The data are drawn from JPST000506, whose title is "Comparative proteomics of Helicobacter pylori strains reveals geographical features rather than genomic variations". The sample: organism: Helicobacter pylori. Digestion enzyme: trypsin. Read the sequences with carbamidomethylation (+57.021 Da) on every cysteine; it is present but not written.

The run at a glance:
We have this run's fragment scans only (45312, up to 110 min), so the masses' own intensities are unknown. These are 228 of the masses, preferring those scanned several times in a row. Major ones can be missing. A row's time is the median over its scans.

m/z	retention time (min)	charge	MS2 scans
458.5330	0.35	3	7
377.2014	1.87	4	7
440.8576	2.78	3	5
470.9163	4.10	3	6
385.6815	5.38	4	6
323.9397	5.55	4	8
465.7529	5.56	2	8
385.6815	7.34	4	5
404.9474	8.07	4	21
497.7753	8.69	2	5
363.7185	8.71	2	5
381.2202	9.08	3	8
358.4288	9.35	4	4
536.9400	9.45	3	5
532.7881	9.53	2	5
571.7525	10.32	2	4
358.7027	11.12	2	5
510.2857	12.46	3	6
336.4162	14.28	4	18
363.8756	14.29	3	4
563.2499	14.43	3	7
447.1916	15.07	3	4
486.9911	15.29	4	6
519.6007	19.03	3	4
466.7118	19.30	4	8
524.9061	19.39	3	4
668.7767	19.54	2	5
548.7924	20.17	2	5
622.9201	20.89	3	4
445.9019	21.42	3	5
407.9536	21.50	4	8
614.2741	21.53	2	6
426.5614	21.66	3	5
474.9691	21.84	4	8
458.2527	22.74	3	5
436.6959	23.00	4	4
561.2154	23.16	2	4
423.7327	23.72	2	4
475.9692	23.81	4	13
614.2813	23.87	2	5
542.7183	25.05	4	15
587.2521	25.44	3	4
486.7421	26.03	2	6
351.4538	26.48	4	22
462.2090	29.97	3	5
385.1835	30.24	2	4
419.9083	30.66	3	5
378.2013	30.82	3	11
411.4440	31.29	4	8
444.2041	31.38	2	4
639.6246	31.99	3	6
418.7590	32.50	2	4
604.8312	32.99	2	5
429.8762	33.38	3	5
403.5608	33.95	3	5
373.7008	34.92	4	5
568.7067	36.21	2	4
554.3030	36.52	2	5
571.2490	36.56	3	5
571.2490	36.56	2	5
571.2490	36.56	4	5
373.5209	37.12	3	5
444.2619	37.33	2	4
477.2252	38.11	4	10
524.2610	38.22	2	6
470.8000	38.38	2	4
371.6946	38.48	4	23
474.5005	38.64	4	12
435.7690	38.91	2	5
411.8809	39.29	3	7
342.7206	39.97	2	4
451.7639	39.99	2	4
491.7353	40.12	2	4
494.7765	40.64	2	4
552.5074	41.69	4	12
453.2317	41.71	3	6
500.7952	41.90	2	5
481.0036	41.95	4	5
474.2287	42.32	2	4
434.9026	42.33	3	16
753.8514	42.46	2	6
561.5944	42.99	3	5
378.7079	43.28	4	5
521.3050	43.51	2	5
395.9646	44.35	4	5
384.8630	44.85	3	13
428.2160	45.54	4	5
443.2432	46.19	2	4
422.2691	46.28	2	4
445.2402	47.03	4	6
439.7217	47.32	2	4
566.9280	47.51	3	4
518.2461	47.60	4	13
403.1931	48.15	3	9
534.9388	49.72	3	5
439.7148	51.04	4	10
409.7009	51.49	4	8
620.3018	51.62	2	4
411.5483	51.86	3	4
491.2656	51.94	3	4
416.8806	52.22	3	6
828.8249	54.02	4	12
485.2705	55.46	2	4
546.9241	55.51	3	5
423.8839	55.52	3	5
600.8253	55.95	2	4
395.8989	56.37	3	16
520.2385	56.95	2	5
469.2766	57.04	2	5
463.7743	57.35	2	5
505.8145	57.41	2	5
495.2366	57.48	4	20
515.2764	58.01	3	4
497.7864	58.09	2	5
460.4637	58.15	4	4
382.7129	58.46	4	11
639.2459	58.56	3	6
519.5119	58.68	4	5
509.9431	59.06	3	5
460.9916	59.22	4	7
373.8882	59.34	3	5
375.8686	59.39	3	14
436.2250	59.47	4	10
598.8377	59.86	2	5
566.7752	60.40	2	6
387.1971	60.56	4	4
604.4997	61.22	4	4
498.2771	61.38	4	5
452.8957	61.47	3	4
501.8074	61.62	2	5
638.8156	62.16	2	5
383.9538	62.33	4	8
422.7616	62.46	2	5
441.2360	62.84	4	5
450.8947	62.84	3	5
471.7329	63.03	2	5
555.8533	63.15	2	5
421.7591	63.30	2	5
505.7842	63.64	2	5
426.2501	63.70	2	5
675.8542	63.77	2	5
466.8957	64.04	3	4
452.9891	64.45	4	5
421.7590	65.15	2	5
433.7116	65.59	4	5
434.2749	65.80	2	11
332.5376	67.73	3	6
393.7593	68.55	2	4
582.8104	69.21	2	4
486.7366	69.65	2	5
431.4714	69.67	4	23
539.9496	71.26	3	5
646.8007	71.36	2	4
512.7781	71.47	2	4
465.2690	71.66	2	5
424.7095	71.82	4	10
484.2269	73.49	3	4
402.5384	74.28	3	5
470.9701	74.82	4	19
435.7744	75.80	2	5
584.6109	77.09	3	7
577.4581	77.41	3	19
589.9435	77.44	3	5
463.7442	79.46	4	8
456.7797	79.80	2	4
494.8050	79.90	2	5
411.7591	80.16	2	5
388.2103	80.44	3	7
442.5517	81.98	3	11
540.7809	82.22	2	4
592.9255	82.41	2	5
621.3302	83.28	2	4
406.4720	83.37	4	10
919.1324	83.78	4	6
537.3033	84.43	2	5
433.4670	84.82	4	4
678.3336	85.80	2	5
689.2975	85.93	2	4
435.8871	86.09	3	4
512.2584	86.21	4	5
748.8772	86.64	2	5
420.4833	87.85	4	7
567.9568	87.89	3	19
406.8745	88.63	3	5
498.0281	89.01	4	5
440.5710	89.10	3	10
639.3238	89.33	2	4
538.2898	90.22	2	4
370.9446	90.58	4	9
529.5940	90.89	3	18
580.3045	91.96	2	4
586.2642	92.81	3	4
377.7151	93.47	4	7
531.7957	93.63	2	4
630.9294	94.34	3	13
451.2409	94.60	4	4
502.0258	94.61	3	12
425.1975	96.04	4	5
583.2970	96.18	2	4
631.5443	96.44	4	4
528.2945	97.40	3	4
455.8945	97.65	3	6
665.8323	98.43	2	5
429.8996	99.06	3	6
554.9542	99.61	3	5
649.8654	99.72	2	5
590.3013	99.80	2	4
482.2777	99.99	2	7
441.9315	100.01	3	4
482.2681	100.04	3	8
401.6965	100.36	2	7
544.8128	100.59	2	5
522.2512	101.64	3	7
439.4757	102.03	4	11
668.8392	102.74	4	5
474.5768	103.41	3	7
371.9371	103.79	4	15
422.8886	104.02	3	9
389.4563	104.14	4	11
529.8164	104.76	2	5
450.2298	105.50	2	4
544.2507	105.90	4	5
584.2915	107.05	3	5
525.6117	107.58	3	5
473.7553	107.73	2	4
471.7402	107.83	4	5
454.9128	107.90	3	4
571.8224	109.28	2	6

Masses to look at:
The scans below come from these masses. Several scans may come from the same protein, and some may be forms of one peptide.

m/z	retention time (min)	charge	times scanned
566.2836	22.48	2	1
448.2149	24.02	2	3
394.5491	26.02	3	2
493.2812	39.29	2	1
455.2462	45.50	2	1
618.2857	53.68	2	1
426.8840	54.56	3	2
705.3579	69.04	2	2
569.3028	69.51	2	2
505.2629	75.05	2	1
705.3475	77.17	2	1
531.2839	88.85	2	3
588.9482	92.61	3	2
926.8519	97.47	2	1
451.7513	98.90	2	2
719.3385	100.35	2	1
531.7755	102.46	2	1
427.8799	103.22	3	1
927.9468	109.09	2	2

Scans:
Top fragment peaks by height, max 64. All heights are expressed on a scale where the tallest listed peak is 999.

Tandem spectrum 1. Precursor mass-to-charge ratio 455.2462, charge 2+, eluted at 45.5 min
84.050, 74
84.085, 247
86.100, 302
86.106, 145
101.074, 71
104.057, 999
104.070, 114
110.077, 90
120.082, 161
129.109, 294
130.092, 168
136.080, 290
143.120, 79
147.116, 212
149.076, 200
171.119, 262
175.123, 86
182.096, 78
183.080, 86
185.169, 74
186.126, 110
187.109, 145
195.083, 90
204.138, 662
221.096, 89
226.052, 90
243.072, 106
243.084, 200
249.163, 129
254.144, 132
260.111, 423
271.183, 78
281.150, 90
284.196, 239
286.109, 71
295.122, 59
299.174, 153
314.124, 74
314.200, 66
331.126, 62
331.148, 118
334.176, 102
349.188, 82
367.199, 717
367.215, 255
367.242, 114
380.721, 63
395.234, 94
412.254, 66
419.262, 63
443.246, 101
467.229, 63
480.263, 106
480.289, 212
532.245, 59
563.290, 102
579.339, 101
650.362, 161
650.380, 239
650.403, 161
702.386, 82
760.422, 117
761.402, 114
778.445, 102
Fragment ions: 86.10 -> immonium L/I | 147.12 -> y1 | 186.13 -> y2-H2O | 187.11 -> y2-NH3 | 204.14 -> y2 | 243.08 -> b2-NH3 | 260.11 -> b2 | 299.17 -> internal QAV | 314.12 -> b3-NH3 | 331.15 -> b3 | 349.19 -> y3-H2O | 367.20 -> y3 | 480.29 -> y4 | 579.34 -> y5 | 650.38 -> y6 | 778.45 -> y7
Plausible peptides:
1. MQAVIYGK (99%)
Protein: 23S rRNA (Guanosine(2251)-2'-O)-methyltransferase RlmB (rlmB, A0AAW8XDL6)

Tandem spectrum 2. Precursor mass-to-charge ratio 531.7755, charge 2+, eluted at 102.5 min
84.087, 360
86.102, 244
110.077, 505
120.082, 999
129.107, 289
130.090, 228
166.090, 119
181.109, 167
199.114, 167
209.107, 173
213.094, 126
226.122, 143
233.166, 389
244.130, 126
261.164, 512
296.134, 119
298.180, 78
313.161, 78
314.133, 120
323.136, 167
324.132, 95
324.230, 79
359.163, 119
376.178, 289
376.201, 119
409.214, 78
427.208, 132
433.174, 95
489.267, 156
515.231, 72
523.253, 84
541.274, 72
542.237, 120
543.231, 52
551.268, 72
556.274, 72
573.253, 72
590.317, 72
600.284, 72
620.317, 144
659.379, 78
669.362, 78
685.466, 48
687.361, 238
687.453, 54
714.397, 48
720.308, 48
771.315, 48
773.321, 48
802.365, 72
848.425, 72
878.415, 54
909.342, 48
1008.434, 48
Fragment ions: 120.08 -> immonium F | 233.17 -> a2 | 244.13 -> y2-H2O | 261.16 -> b2 | 314.13 -> internal DPT | 359.16 -> y3-NH3 | 376.18 -> y3 | 489.27 -> y4 | 556.27 -> b5-H2O | 590.32 -> y5 | 659.38 -> a6 | 669.36 -> b6-H2O | 687.36 -> b6
Plausible peptides:
1. FLDPTLNN(deam)K (60%)
2. FLDPTLN(deam)NK (35%)
The site of the modification is ambiguous.
Protein: Membrane protein insertase YidC (yidC, O25989)

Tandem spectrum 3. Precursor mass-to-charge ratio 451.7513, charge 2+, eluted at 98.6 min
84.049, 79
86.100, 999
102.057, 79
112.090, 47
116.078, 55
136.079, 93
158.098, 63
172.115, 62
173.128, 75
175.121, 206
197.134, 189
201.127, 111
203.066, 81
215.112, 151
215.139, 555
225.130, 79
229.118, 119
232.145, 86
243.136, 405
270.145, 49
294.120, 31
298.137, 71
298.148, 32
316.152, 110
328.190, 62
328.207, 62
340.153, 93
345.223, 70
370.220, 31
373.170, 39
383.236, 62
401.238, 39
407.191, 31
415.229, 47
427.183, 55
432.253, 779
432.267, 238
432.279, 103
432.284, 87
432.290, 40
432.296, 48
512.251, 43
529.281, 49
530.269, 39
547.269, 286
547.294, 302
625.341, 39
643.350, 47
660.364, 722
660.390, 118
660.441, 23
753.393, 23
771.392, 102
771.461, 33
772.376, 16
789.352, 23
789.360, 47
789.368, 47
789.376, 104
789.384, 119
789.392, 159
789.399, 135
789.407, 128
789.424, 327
Fragment ions: 102.06 -> immonium E | 175.12 -> y1 | 203.07 -> internal DS | 215.11 -> y2-NH3 | 215.14 -> a2 | 229.12 -> internal ID | 232.15 -> y2 | 243.14 -> b2 | 316.15 -> internal IDS | 345.22 -> y3 | 373.17 -> internal DSLG | 415.23 -> y4-NH3 | 432.25 -> y4 | 529.28 -> y5-H2O | 547.29 -> y5 | 643.35 -> y6-NH3 | 660.36 -> y6 | 771.39 -> y7-H2O | 772.38 -> y7-NH3 | 789.41 -> y7
Plausible peptides:
1. IEIDSLGR (99%)
Protein: Membrane protein insertase YidC (yidC, O25989)

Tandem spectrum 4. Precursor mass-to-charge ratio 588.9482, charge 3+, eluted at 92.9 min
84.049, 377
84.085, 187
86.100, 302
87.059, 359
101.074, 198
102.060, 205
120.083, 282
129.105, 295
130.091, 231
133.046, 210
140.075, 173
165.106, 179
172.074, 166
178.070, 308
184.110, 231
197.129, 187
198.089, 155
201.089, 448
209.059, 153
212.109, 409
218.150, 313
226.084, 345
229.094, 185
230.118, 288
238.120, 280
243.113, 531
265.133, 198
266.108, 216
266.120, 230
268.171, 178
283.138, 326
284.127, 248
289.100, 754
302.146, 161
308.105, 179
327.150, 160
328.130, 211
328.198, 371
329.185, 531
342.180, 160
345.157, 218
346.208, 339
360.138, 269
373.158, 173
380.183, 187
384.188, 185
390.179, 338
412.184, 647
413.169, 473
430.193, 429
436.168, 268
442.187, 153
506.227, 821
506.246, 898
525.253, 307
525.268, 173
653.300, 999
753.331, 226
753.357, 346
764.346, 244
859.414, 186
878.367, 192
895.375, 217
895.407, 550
Fragment ions: nothing assigned
Plausible peptides: no confident match

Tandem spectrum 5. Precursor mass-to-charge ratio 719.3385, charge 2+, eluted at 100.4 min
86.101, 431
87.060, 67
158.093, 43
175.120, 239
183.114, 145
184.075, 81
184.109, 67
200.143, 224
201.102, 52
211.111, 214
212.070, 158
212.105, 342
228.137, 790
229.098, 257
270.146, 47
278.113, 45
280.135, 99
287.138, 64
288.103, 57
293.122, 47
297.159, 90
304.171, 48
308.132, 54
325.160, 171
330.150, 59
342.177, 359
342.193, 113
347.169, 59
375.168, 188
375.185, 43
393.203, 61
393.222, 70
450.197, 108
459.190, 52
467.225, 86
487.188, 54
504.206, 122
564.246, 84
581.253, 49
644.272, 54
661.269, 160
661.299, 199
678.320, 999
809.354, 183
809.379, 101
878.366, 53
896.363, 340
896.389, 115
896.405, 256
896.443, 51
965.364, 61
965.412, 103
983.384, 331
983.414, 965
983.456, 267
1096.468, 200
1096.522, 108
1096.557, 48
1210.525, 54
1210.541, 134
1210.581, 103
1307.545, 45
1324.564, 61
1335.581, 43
Fragment ions: 158.09 -> y1-NH3 | 175.12 -> y1 | 200.14 -> a2 | 211.11 -> b2-NH3 | 228.14 -> b2 | 278.11 -> internal NY | 287.14 -> y2-NH3 | 342.18 -> b3 | 375.17 -> internal PNY | 450.20 -> y3-NH3 | 467.23 -> y3 | 504.21 -> internal PNYE | 564.25 -> y4-NH3 | 661.30 -> y5-NH3 | 678.32 -> y5 | 809.35 -> y6 | 878.37 -> y7-H2O | 896.39 -> y7 | 965.41 -> y8-H2O | 983.41 -> y8 | 1096.52 -> y9 | 1210.54 -> y10 | 1307.55 -> y11-NH3
Plausible peptides:
1. INNLSSMPNYER (99%)
Protein: ATP synthase gamma chain (atpG, P56082)

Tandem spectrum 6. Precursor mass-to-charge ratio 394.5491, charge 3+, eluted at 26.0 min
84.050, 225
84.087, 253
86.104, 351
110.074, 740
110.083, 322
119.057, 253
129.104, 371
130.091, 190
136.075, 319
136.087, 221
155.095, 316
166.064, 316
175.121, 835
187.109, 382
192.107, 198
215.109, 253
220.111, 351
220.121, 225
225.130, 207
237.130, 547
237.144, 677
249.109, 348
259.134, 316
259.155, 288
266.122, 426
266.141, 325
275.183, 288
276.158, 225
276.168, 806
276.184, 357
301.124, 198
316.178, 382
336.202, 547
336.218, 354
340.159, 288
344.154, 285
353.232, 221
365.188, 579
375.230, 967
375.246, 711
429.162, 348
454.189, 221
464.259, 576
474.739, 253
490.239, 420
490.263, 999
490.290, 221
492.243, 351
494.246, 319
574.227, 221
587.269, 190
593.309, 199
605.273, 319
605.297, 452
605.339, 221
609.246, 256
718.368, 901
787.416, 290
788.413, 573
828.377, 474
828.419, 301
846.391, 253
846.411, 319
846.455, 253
Fragment ions: 110.07 -> immonium H | 175.12 -> y1 | 276.17 -> y2 | 336.20 -> b3 | 375.23 -> y3 | 464.26 -> b4 | 490.26 -> y4 | 492.24 -> y8²⁺ | 587.27 -> y5-H2O | 605.30 -> y5 | 718.37 -> y6 | 828.42 -> y7-H2O
Plausible peptides:
1. VVHQLDDVTR (99%)
Protein: Chemotaxis protein (HG562_00790, A0AAE7PHN8)

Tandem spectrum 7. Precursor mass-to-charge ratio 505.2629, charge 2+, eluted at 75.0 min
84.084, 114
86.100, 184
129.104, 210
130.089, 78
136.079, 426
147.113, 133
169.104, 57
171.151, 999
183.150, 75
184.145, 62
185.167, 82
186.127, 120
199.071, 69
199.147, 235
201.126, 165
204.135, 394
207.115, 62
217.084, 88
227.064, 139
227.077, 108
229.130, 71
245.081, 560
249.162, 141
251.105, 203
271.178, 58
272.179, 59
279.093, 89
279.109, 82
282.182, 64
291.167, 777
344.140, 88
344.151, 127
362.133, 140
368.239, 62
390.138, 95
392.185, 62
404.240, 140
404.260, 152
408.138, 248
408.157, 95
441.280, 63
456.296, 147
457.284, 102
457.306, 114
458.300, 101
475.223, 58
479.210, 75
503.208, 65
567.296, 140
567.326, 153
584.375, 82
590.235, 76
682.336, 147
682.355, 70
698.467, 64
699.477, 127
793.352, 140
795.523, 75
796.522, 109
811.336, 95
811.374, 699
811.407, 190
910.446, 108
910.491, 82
Fragment ions: 129.10 -> y1-H2O | 130.09 -> y1-NH3 | 147.11 -> y1 | 171.15 -> a2 | 199.15 -> b2 | 204.14 -> y2 | 291.17 -> y3 | 392.19 -> internal DYL | 408.14 -> internal EDY | 479.21 -> internal DYLS | 682.34 -> y6 | 811.37 -> y7 | 910.45 -> y8
Plausible peptides:
1. VVEDYLSGK (99%)
Protein: ATP synthase gamma chain (atpG, P56082)

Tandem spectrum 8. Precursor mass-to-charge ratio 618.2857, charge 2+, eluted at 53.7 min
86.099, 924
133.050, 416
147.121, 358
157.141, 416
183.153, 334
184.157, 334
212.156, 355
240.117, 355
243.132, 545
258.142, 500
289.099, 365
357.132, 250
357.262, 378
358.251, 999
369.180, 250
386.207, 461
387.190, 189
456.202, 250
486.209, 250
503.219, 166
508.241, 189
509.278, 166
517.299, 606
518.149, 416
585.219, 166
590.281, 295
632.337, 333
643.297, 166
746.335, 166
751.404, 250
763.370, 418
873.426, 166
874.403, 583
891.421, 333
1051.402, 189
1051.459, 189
Fragment ions: 86.10 -> immonium L/I | 258.14 -> y2-NH3 | 386.21 -> y3-H2O | 387.19 -> y3-NH3 | 517.30 -> y4 | 632.34 -> y5 | 746.34 -> y6-NH3 | 763.37 -> y6 | 873.43 -> y7-H2O | 874.40 -> y7-NH3 | 891.42 -> y7 | 1051.46 -> y8
Plausible peptides:
1. LACQMDIEQK (99%)
Protein: Dephospho-CoA kinase (coaE, Q9ZL12)

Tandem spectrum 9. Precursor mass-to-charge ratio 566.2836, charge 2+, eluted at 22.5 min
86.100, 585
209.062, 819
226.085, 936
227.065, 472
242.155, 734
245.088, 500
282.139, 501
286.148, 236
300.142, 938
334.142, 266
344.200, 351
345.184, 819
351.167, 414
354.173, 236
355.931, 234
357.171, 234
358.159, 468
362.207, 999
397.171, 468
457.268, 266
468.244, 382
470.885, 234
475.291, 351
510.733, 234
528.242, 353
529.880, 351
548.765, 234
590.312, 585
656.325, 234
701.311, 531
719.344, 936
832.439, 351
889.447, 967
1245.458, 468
Fragment ions: 226.09 -> b2-NH3 | 358.16 -> internal IED | 362.21 -> y3 | 457.27 -> y4-H2O | 475.29 -> y4 | 590.31 -> y5 | 719.34 -> y6 | 832.44 -> y7 | 889.45 -> y8
Plausible peptides:
1. NQGIEDIQSK (99%)
Protein: ATP synthase gamma chain (atpG, P56082)

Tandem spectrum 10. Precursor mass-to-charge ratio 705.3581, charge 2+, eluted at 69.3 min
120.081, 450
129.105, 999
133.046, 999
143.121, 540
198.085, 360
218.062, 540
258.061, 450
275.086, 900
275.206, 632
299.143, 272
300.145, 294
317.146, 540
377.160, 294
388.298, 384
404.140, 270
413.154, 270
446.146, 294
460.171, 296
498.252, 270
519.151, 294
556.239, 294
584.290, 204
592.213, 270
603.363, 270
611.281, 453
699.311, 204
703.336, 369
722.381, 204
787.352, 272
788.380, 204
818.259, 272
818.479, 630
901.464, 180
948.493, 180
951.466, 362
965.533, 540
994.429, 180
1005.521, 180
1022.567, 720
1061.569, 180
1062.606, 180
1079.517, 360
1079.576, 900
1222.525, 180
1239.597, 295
Fragment ions: 120.08 -> immonium F | 275.21 -> y2 | 317.15 -> internal TNT | 388.30 -> y3 | 818.48 -> y7 | 948.49 -> y8-NH3 | 965.53 -> y8 | 1005.52 -> y9-NH3 | 1022.57 -> y9 | 1061.57 -> y10-H2O | 1079.58 -> y10 | 1239.60 -> y11
Plausible peptides:
1. GLCGGFNTNTIKK (99%)
Protein: ATP synthase gamma chain (atpG, P56082)

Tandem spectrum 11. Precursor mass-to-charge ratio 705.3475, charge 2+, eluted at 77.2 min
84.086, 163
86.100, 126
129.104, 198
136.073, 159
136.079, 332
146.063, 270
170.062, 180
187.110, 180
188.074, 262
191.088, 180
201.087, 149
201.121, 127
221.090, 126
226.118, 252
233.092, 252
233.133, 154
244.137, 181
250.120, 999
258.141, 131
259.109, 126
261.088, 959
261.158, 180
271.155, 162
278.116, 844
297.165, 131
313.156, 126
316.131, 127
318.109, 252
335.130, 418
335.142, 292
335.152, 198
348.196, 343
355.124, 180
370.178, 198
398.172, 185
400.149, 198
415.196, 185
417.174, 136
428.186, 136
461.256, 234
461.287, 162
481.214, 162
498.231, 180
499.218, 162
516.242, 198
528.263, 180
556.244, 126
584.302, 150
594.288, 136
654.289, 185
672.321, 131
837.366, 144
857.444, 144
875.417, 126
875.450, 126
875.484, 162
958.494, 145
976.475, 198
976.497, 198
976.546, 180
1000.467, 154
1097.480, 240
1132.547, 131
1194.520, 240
Fragment ions: 136.07 -> immonium Y | 250.12 -> a2 | 258.14 -> internal GVT | 261.09 -> b2-NH3 | 261.16 -> y2 | 278.12 -> b2 | 318.11 -> b3-NH3 | 335.13 -> b3 | 417.17 -> b4-NH3 | 857.44 -> y9-H2O | 875.45 -> y9 | 958.49 -> y10-H2O | 976.50 -> y10 | 1132.55 -> b12-NH3
Plausible peptides:
1. NYGVTGSGNVLSNK (90%)
Protein: Flagellar hook protein FlgE (F7218_06505, A0A7K1P1K2)

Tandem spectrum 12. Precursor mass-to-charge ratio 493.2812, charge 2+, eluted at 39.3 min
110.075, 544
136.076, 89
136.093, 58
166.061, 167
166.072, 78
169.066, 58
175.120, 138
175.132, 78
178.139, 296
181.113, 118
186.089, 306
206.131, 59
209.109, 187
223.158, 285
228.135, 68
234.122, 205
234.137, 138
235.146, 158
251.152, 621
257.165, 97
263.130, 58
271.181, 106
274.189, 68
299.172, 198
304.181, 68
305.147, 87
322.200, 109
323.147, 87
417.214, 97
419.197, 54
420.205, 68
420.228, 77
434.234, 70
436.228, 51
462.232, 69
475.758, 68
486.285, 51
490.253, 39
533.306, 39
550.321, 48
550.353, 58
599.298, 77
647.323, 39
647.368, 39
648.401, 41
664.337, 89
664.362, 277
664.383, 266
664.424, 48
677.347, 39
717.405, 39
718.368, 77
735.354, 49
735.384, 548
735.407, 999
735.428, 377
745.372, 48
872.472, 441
Fragment ions: 136.08 -> immonium Y | 175.12 -> y1 | 223.16 -> a2 | 251.15 -> b2 | 257.17 -> y2-NH3 | 274.19 -> y2 | 299.17 -> internal ANI | 304.18 -> b3-H2O | 323.15 -> internal HAN | 420.23 -> y3-NH3 | 436.23 -> b4 | 533.31 -> y4-NH3 | 664.38 -> y5 | 735.41 -> y6 | 872.47 -> y7
Plausible peptides:
1. LHANIYVR (99%)
Protein: Acetone carboxylase subunit gamma (BIZ48_03335, A0A0L6D698)

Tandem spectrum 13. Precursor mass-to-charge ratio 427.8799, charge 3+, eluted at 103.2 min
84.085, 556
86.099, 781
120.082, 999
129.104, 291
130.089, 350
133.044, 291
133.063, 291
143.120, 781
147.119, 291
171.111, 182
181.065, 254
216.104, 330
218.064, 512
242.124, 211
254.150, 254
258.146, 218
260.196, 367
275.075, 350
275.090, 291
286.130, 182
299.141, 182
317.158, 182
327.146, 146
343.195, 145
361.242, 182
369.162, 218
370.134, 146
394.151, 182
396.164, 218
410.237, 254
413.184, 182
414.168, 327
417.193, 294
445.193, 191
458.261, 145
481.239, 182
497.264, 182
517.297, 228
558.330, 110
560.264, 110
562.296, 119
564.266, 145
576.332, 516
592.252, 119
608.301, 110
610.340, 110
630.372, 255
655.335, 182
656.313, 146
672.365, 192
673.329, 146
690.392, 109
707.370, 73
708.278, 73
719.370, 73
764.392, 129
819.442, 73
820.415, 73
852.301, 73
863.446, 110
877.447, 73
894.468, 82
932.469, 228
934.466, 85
Fragment ions: 86.10 -> immonium L/I | 120.08 -> immonium F | 133.04 -> immonium C(cam) | 143.12 -> a2 | 171.11 -> b2 | 260.20 -> y2 | 361.24 -> y3 | 417.19 -> a5 | 445.19 -> b5 | 458.26 -> y4-NH3 | 558.33 -> y5-H2O | 576.33 -> y5 | 592.25 -> b6 | 672.37 -> y6-H2O | 819.44 -> y7-H2O | 820.42 -> y7-NH3 | 877.45 -> y8-NH3 | 894.47 -> y8 | 934.47 -> y9-NH3
Plausible peptides:
1. GLCGGFNTNTIK (99%)
Protein: ATP synthase gamma chain (atpG, P56082)

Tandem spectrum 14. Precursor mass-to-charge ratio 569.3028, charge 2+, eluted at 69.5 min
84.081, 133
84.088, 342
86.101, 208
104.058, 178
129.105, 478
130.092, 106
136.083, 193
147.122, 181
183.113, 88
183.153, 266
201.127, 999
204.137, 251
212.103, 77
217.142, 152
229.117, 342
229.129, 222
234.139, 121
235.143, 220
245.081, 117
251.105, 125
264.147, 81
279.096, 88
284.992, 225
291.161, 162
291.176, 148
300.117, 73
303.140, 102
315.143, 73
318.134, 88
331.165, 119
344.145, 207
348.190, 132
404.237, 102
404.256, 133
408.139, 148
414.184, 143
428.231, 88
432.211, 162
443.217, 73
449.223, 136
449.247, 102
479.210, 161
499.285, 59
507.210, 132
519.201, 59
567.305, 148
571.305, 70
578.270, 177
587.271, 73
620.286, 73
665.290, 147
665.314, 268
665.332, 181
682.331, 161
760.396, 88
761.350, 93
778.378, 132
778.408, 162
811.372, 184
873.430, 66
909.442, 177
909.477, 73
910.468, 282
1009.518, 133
Relative to scan 7, the neutral mass is about 128.08 Da heavier. Recurring here: scan 7's y2, y3, y6 and y7.
Fragment ions: 84.08 -> immonium K-NH3 | 204.14 -> y2 | 291.16 -> y3 | 404.26 -> y4 | 567.31 -> y5 | 571.31 -> b5 | 665.31 -> y6-NH3 | 682.33 -> y6 | 811.37 -> y7 | 910.47 -> y8 | 1009.52 -> y9
Plausible peptides:
1. KVVEDYLSGK (99%)
Protein: ATP synthase gamma chain (atpG, P56082)

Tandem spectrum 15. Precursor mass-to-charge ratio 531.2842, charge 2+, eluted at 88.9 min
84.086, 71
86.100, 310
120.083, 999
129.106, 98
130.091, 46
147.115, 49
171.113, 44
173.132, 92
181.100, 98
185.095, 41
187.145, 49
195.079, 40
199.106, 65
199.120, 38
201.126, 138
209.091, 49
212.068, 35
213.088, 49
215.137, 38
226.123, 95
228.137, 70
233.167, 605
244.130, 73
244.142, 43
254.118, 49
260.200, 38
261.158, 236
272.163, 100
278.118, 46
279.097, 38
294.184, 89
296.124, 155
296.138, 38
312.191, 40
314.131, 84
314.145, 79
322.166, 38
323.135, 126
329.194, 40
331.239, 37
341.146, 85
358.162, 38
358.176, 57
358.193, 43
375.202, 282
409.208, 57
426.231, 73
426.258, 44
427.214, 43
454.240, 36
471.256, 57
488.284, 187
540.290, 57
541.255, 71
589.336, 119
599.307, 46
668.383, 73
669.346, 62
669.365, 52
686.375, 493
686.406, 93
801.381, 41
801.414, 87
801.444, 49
Fragment ions: 120.08 -> immonium F | 147.12 -> y1 | 185.10 -> internal DP-CO | 213.09 -> internal DP | 228.14 -> internal LN | 233.17 -> a2 | 244.13 -> y2-NH3 | 261.16 -> b2 | 294.18 -> internal PTL-H2O | 312.19 -> internal PTL | 358.18 -> b3-H2O | 375.20 -> y3 | 471.26 -> y4-NH3 | 488.28 -> y4 | 589.34 -> y5 | 668.38 -> y6-H2O | 669.37 -> b6-H2O | 686.38 -> y6 | 801.41 -> b7
Plausible peptides:
1. FLDPTLNNK (99%)
Protein: Membrane protein insertase YidC (yidC, O25989)

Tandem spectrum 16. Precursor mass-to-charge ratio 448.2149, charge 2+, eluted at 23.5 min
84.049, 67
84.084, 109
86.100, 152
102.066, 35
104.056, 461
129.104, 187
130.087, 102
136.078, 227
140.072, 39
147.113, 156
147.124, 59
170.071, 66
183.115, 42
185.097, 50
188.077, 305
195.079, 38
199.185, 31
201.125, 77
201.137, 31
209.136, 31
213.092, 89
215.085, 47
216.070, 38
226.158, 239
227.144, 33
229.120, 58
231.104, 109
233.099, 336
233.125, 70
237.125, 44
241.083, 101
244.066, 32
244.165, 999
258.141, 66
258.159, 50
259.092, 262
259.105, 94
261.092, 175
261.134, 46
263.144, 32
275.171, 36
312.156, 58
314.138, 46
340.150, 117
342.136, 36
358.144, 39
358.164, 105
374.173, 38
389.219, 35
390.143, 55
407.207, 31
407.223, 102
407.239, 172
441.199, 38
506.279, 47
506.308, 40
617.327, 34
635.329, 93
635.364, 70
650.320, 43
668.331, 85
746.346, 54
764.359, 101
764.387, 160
Fragment ions: 130.09 -> y1-NH3 | 136.08 -> immonium Y | 147.11 -> y1 | 233.10 -> a2 | 244.17 -> y2 | 261.09 -> b2 | 389.22 -> y3-H2O | 407.22 -> y3 | 617.33 -> y5-H2O | 635.33 -> y5 | 764.39 -> y6
Plausible peptides:
1. MEEVYPK (98%)
Protein: Acetone carboxylase subunit gamma (BIZ48_03335, A0A0L6D698)

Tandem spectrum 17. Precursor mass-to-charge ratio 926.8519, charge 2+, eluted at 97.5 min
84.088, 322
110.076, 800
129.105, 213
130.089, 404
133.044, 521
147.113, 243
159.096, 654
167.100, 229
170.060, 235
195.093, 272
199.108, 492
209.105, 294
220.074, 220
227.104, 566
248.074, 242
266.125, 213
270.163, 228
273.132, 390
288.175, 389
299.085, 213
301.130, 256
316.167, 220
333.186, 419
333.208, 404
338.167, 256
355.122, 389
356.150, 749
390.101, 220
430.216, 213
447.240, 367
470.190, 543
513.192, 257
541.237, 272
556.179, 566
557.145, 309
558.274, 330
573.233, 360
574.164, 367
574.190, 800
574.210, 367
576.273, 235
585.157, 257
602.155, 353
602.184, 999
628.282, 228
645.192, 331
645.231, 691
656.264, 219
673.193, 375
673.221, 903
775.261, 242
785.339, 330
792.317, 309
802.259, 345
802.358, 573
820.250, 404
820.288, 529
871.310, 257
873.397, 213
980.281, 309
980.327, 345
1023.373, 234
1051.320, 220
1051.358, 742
Fragment ions: 130.09 -> y1-NH3 | 133.04 -> a1 | 147.11 -> y1 | 220.07 -> a2 | 248.07 -> b2 | 266.13 -> internal GHA | 316.17 -> y2-NH3 | 333.19 -> y2 | 355.12 -> internal CGH | 430.22 -> y3-NH3 | 447.24 -> y3 | 470.19 -> internal PEEN | 558.27 -> y4-H2O | 574.19 -> a5 | 576.27 -> y4 | 602.18 -> b5 | 673.22 -> b6 | 785.34 -> y6-NH3 | 802.36 -> y6 | 820.29 -> b7 | 873.40 -> y7 | 980.33 -> b8 | 1051.36 -> b9
Plausible peptides:
1. CSCGHAFCAPEENWK (99%)
Protein: Acetone carboxylase subunit gamma (BIZ48_03335, A0A0L6D698)

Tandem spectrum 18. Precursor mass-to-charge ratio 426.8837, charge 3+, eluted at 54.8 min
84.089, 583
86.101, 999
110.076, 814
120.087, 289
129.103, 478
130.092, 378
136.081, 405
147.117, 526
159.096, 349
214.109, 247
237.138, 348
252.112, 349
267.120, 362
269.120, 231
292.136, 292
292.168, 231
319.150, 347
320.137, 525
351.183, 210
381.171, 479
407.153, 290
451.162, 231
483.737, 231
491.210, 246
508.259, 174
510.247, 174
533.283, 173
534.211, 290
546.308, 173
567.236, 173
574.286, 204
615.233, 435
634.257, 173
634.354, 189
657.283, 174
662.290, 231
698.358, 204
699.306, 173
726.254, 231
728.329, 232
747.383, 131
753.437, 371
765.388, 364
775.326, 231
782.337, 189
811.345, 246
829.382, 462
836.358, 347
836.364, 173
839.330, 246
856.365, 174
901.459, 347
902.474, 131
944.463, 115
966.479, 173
Fragment ions: 129.10 -> y1-H2O | 292.17 -> y2-H2O | 483.74 -> y7²⁺ | 698.36 -> y5 | 728.33 -> b6 | 829.38 -> y6 | 856.37 -> b7
Plausible peptides:
1. LQAHMM(ox)QLYK (85%)
Protein: Membrane protein insertase YidC (yidC, O25989)

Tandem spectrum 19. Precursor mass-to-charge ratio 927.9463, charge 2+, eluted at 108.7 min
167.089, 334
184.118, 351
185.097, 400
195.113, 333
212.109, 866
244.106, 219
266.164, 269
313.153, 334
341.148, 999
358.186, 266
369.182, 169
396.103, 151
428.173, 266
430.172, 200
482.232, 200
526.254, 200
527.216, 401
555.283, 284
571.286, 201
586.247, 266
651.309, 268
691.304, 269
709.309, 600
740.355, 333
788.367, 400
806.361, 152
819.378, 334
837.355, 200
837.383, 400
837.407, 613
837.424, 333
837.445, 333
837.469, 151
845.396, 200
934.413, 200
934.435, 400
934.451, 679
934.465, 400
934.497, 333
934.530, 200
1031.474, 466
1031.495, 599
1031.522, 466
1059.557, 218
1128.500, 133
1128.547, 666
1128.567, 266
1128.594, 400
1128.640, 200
Fragment ions: 740.36 -> y6 | 819.38 -> y14-NH3²⁺ | 837.41 -> y7 | 934.47 -> y8 | 1031.52 -> y9 | 1128.57 -> y10
Plausible peptides:
1. ISPNEWPPPPPTEEHK (90%)
Protein: Chemotaxis protein (HG562_00790, A0AAE7PHN8)

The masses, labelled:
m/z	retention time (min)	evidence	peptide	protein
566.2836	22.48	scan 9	NQGIEDIQSK	atpG
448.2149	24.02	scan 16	MEEVYPK	Acetone carboxylase subunit gamma (A0A0L6D698)
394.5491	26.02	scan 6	VVHQLDDVTR	Chemotaxis protein (A0AAE7PHN8)
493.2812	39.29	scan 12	LHANIYVR	Acetone carboxylase subunit gamma (A0A0L6D698)
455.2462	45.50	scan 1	MQAVIYGK	rlmB
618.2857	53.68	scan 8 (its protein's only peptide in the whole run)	LACQMDIEQK	coaE (rests on one peptide)
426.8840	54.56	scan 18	LQAHMM(ox)QLYK	yidC
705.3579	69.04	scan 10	GLCGGFNTNTIKK	atpG
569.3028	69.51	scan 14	KVVEDYLSGK	atpG
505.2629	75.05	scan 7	VVEDYLSGK	atpG
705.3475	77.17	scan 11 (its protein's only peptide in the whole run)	NYGVTGSGNVLSNK	Flagellar hook protein FlgE (A0A7K1P1K2) (rests on one peptide)
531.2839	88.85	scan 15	FLDPTLNNK	yidC
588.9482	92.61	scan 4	unknown	-
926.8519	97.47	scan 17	CSCGHAFCAPEENWK	Acetone carboxylase subunit gamma (A0A0L6D698)
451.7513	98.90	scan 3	IEIDSLGR	yidC
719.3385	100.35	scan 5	INNLSSMPNYER	atpG
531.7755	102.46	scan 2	FLDPTLNN(deam)K (site uncertain)	yidC
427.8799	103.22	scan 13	GLCGGFNTNTIK	atpG
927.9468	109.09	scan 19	ISPNEWPPPPPTEEHK	Chemotaxis protein (A0AAE7PHN8)

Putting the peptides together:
- Scans 2, 3, 15 and 18: 3 peptides of Membrane protein insertase YidC (yidC, O25989). These scans cover residues 82-89, 144-152 and 402-411 of its 547 residues.
- Scans 5, 7, 9, 10, 13 and 14: 6 peptides of ATP synthase gamma chain (atpG, P56082). These scans cover residues 62-71, 94-106, 145-156 and 163-172 of its 301 residues.
- Scans 6 and 19: 2 peptides of Chemotaxis protein (HG562_00790, A0AAE7PHN8). These scans cover residues 57-82 of its 239 residues.
- Scans 12, 16 and 17: 3 peptides of Acetone carboxylase subunit gamma (BIZ48_03335, A0A0L6D698). These scans cover residues 74-96 and 102-108 of its 166 residues.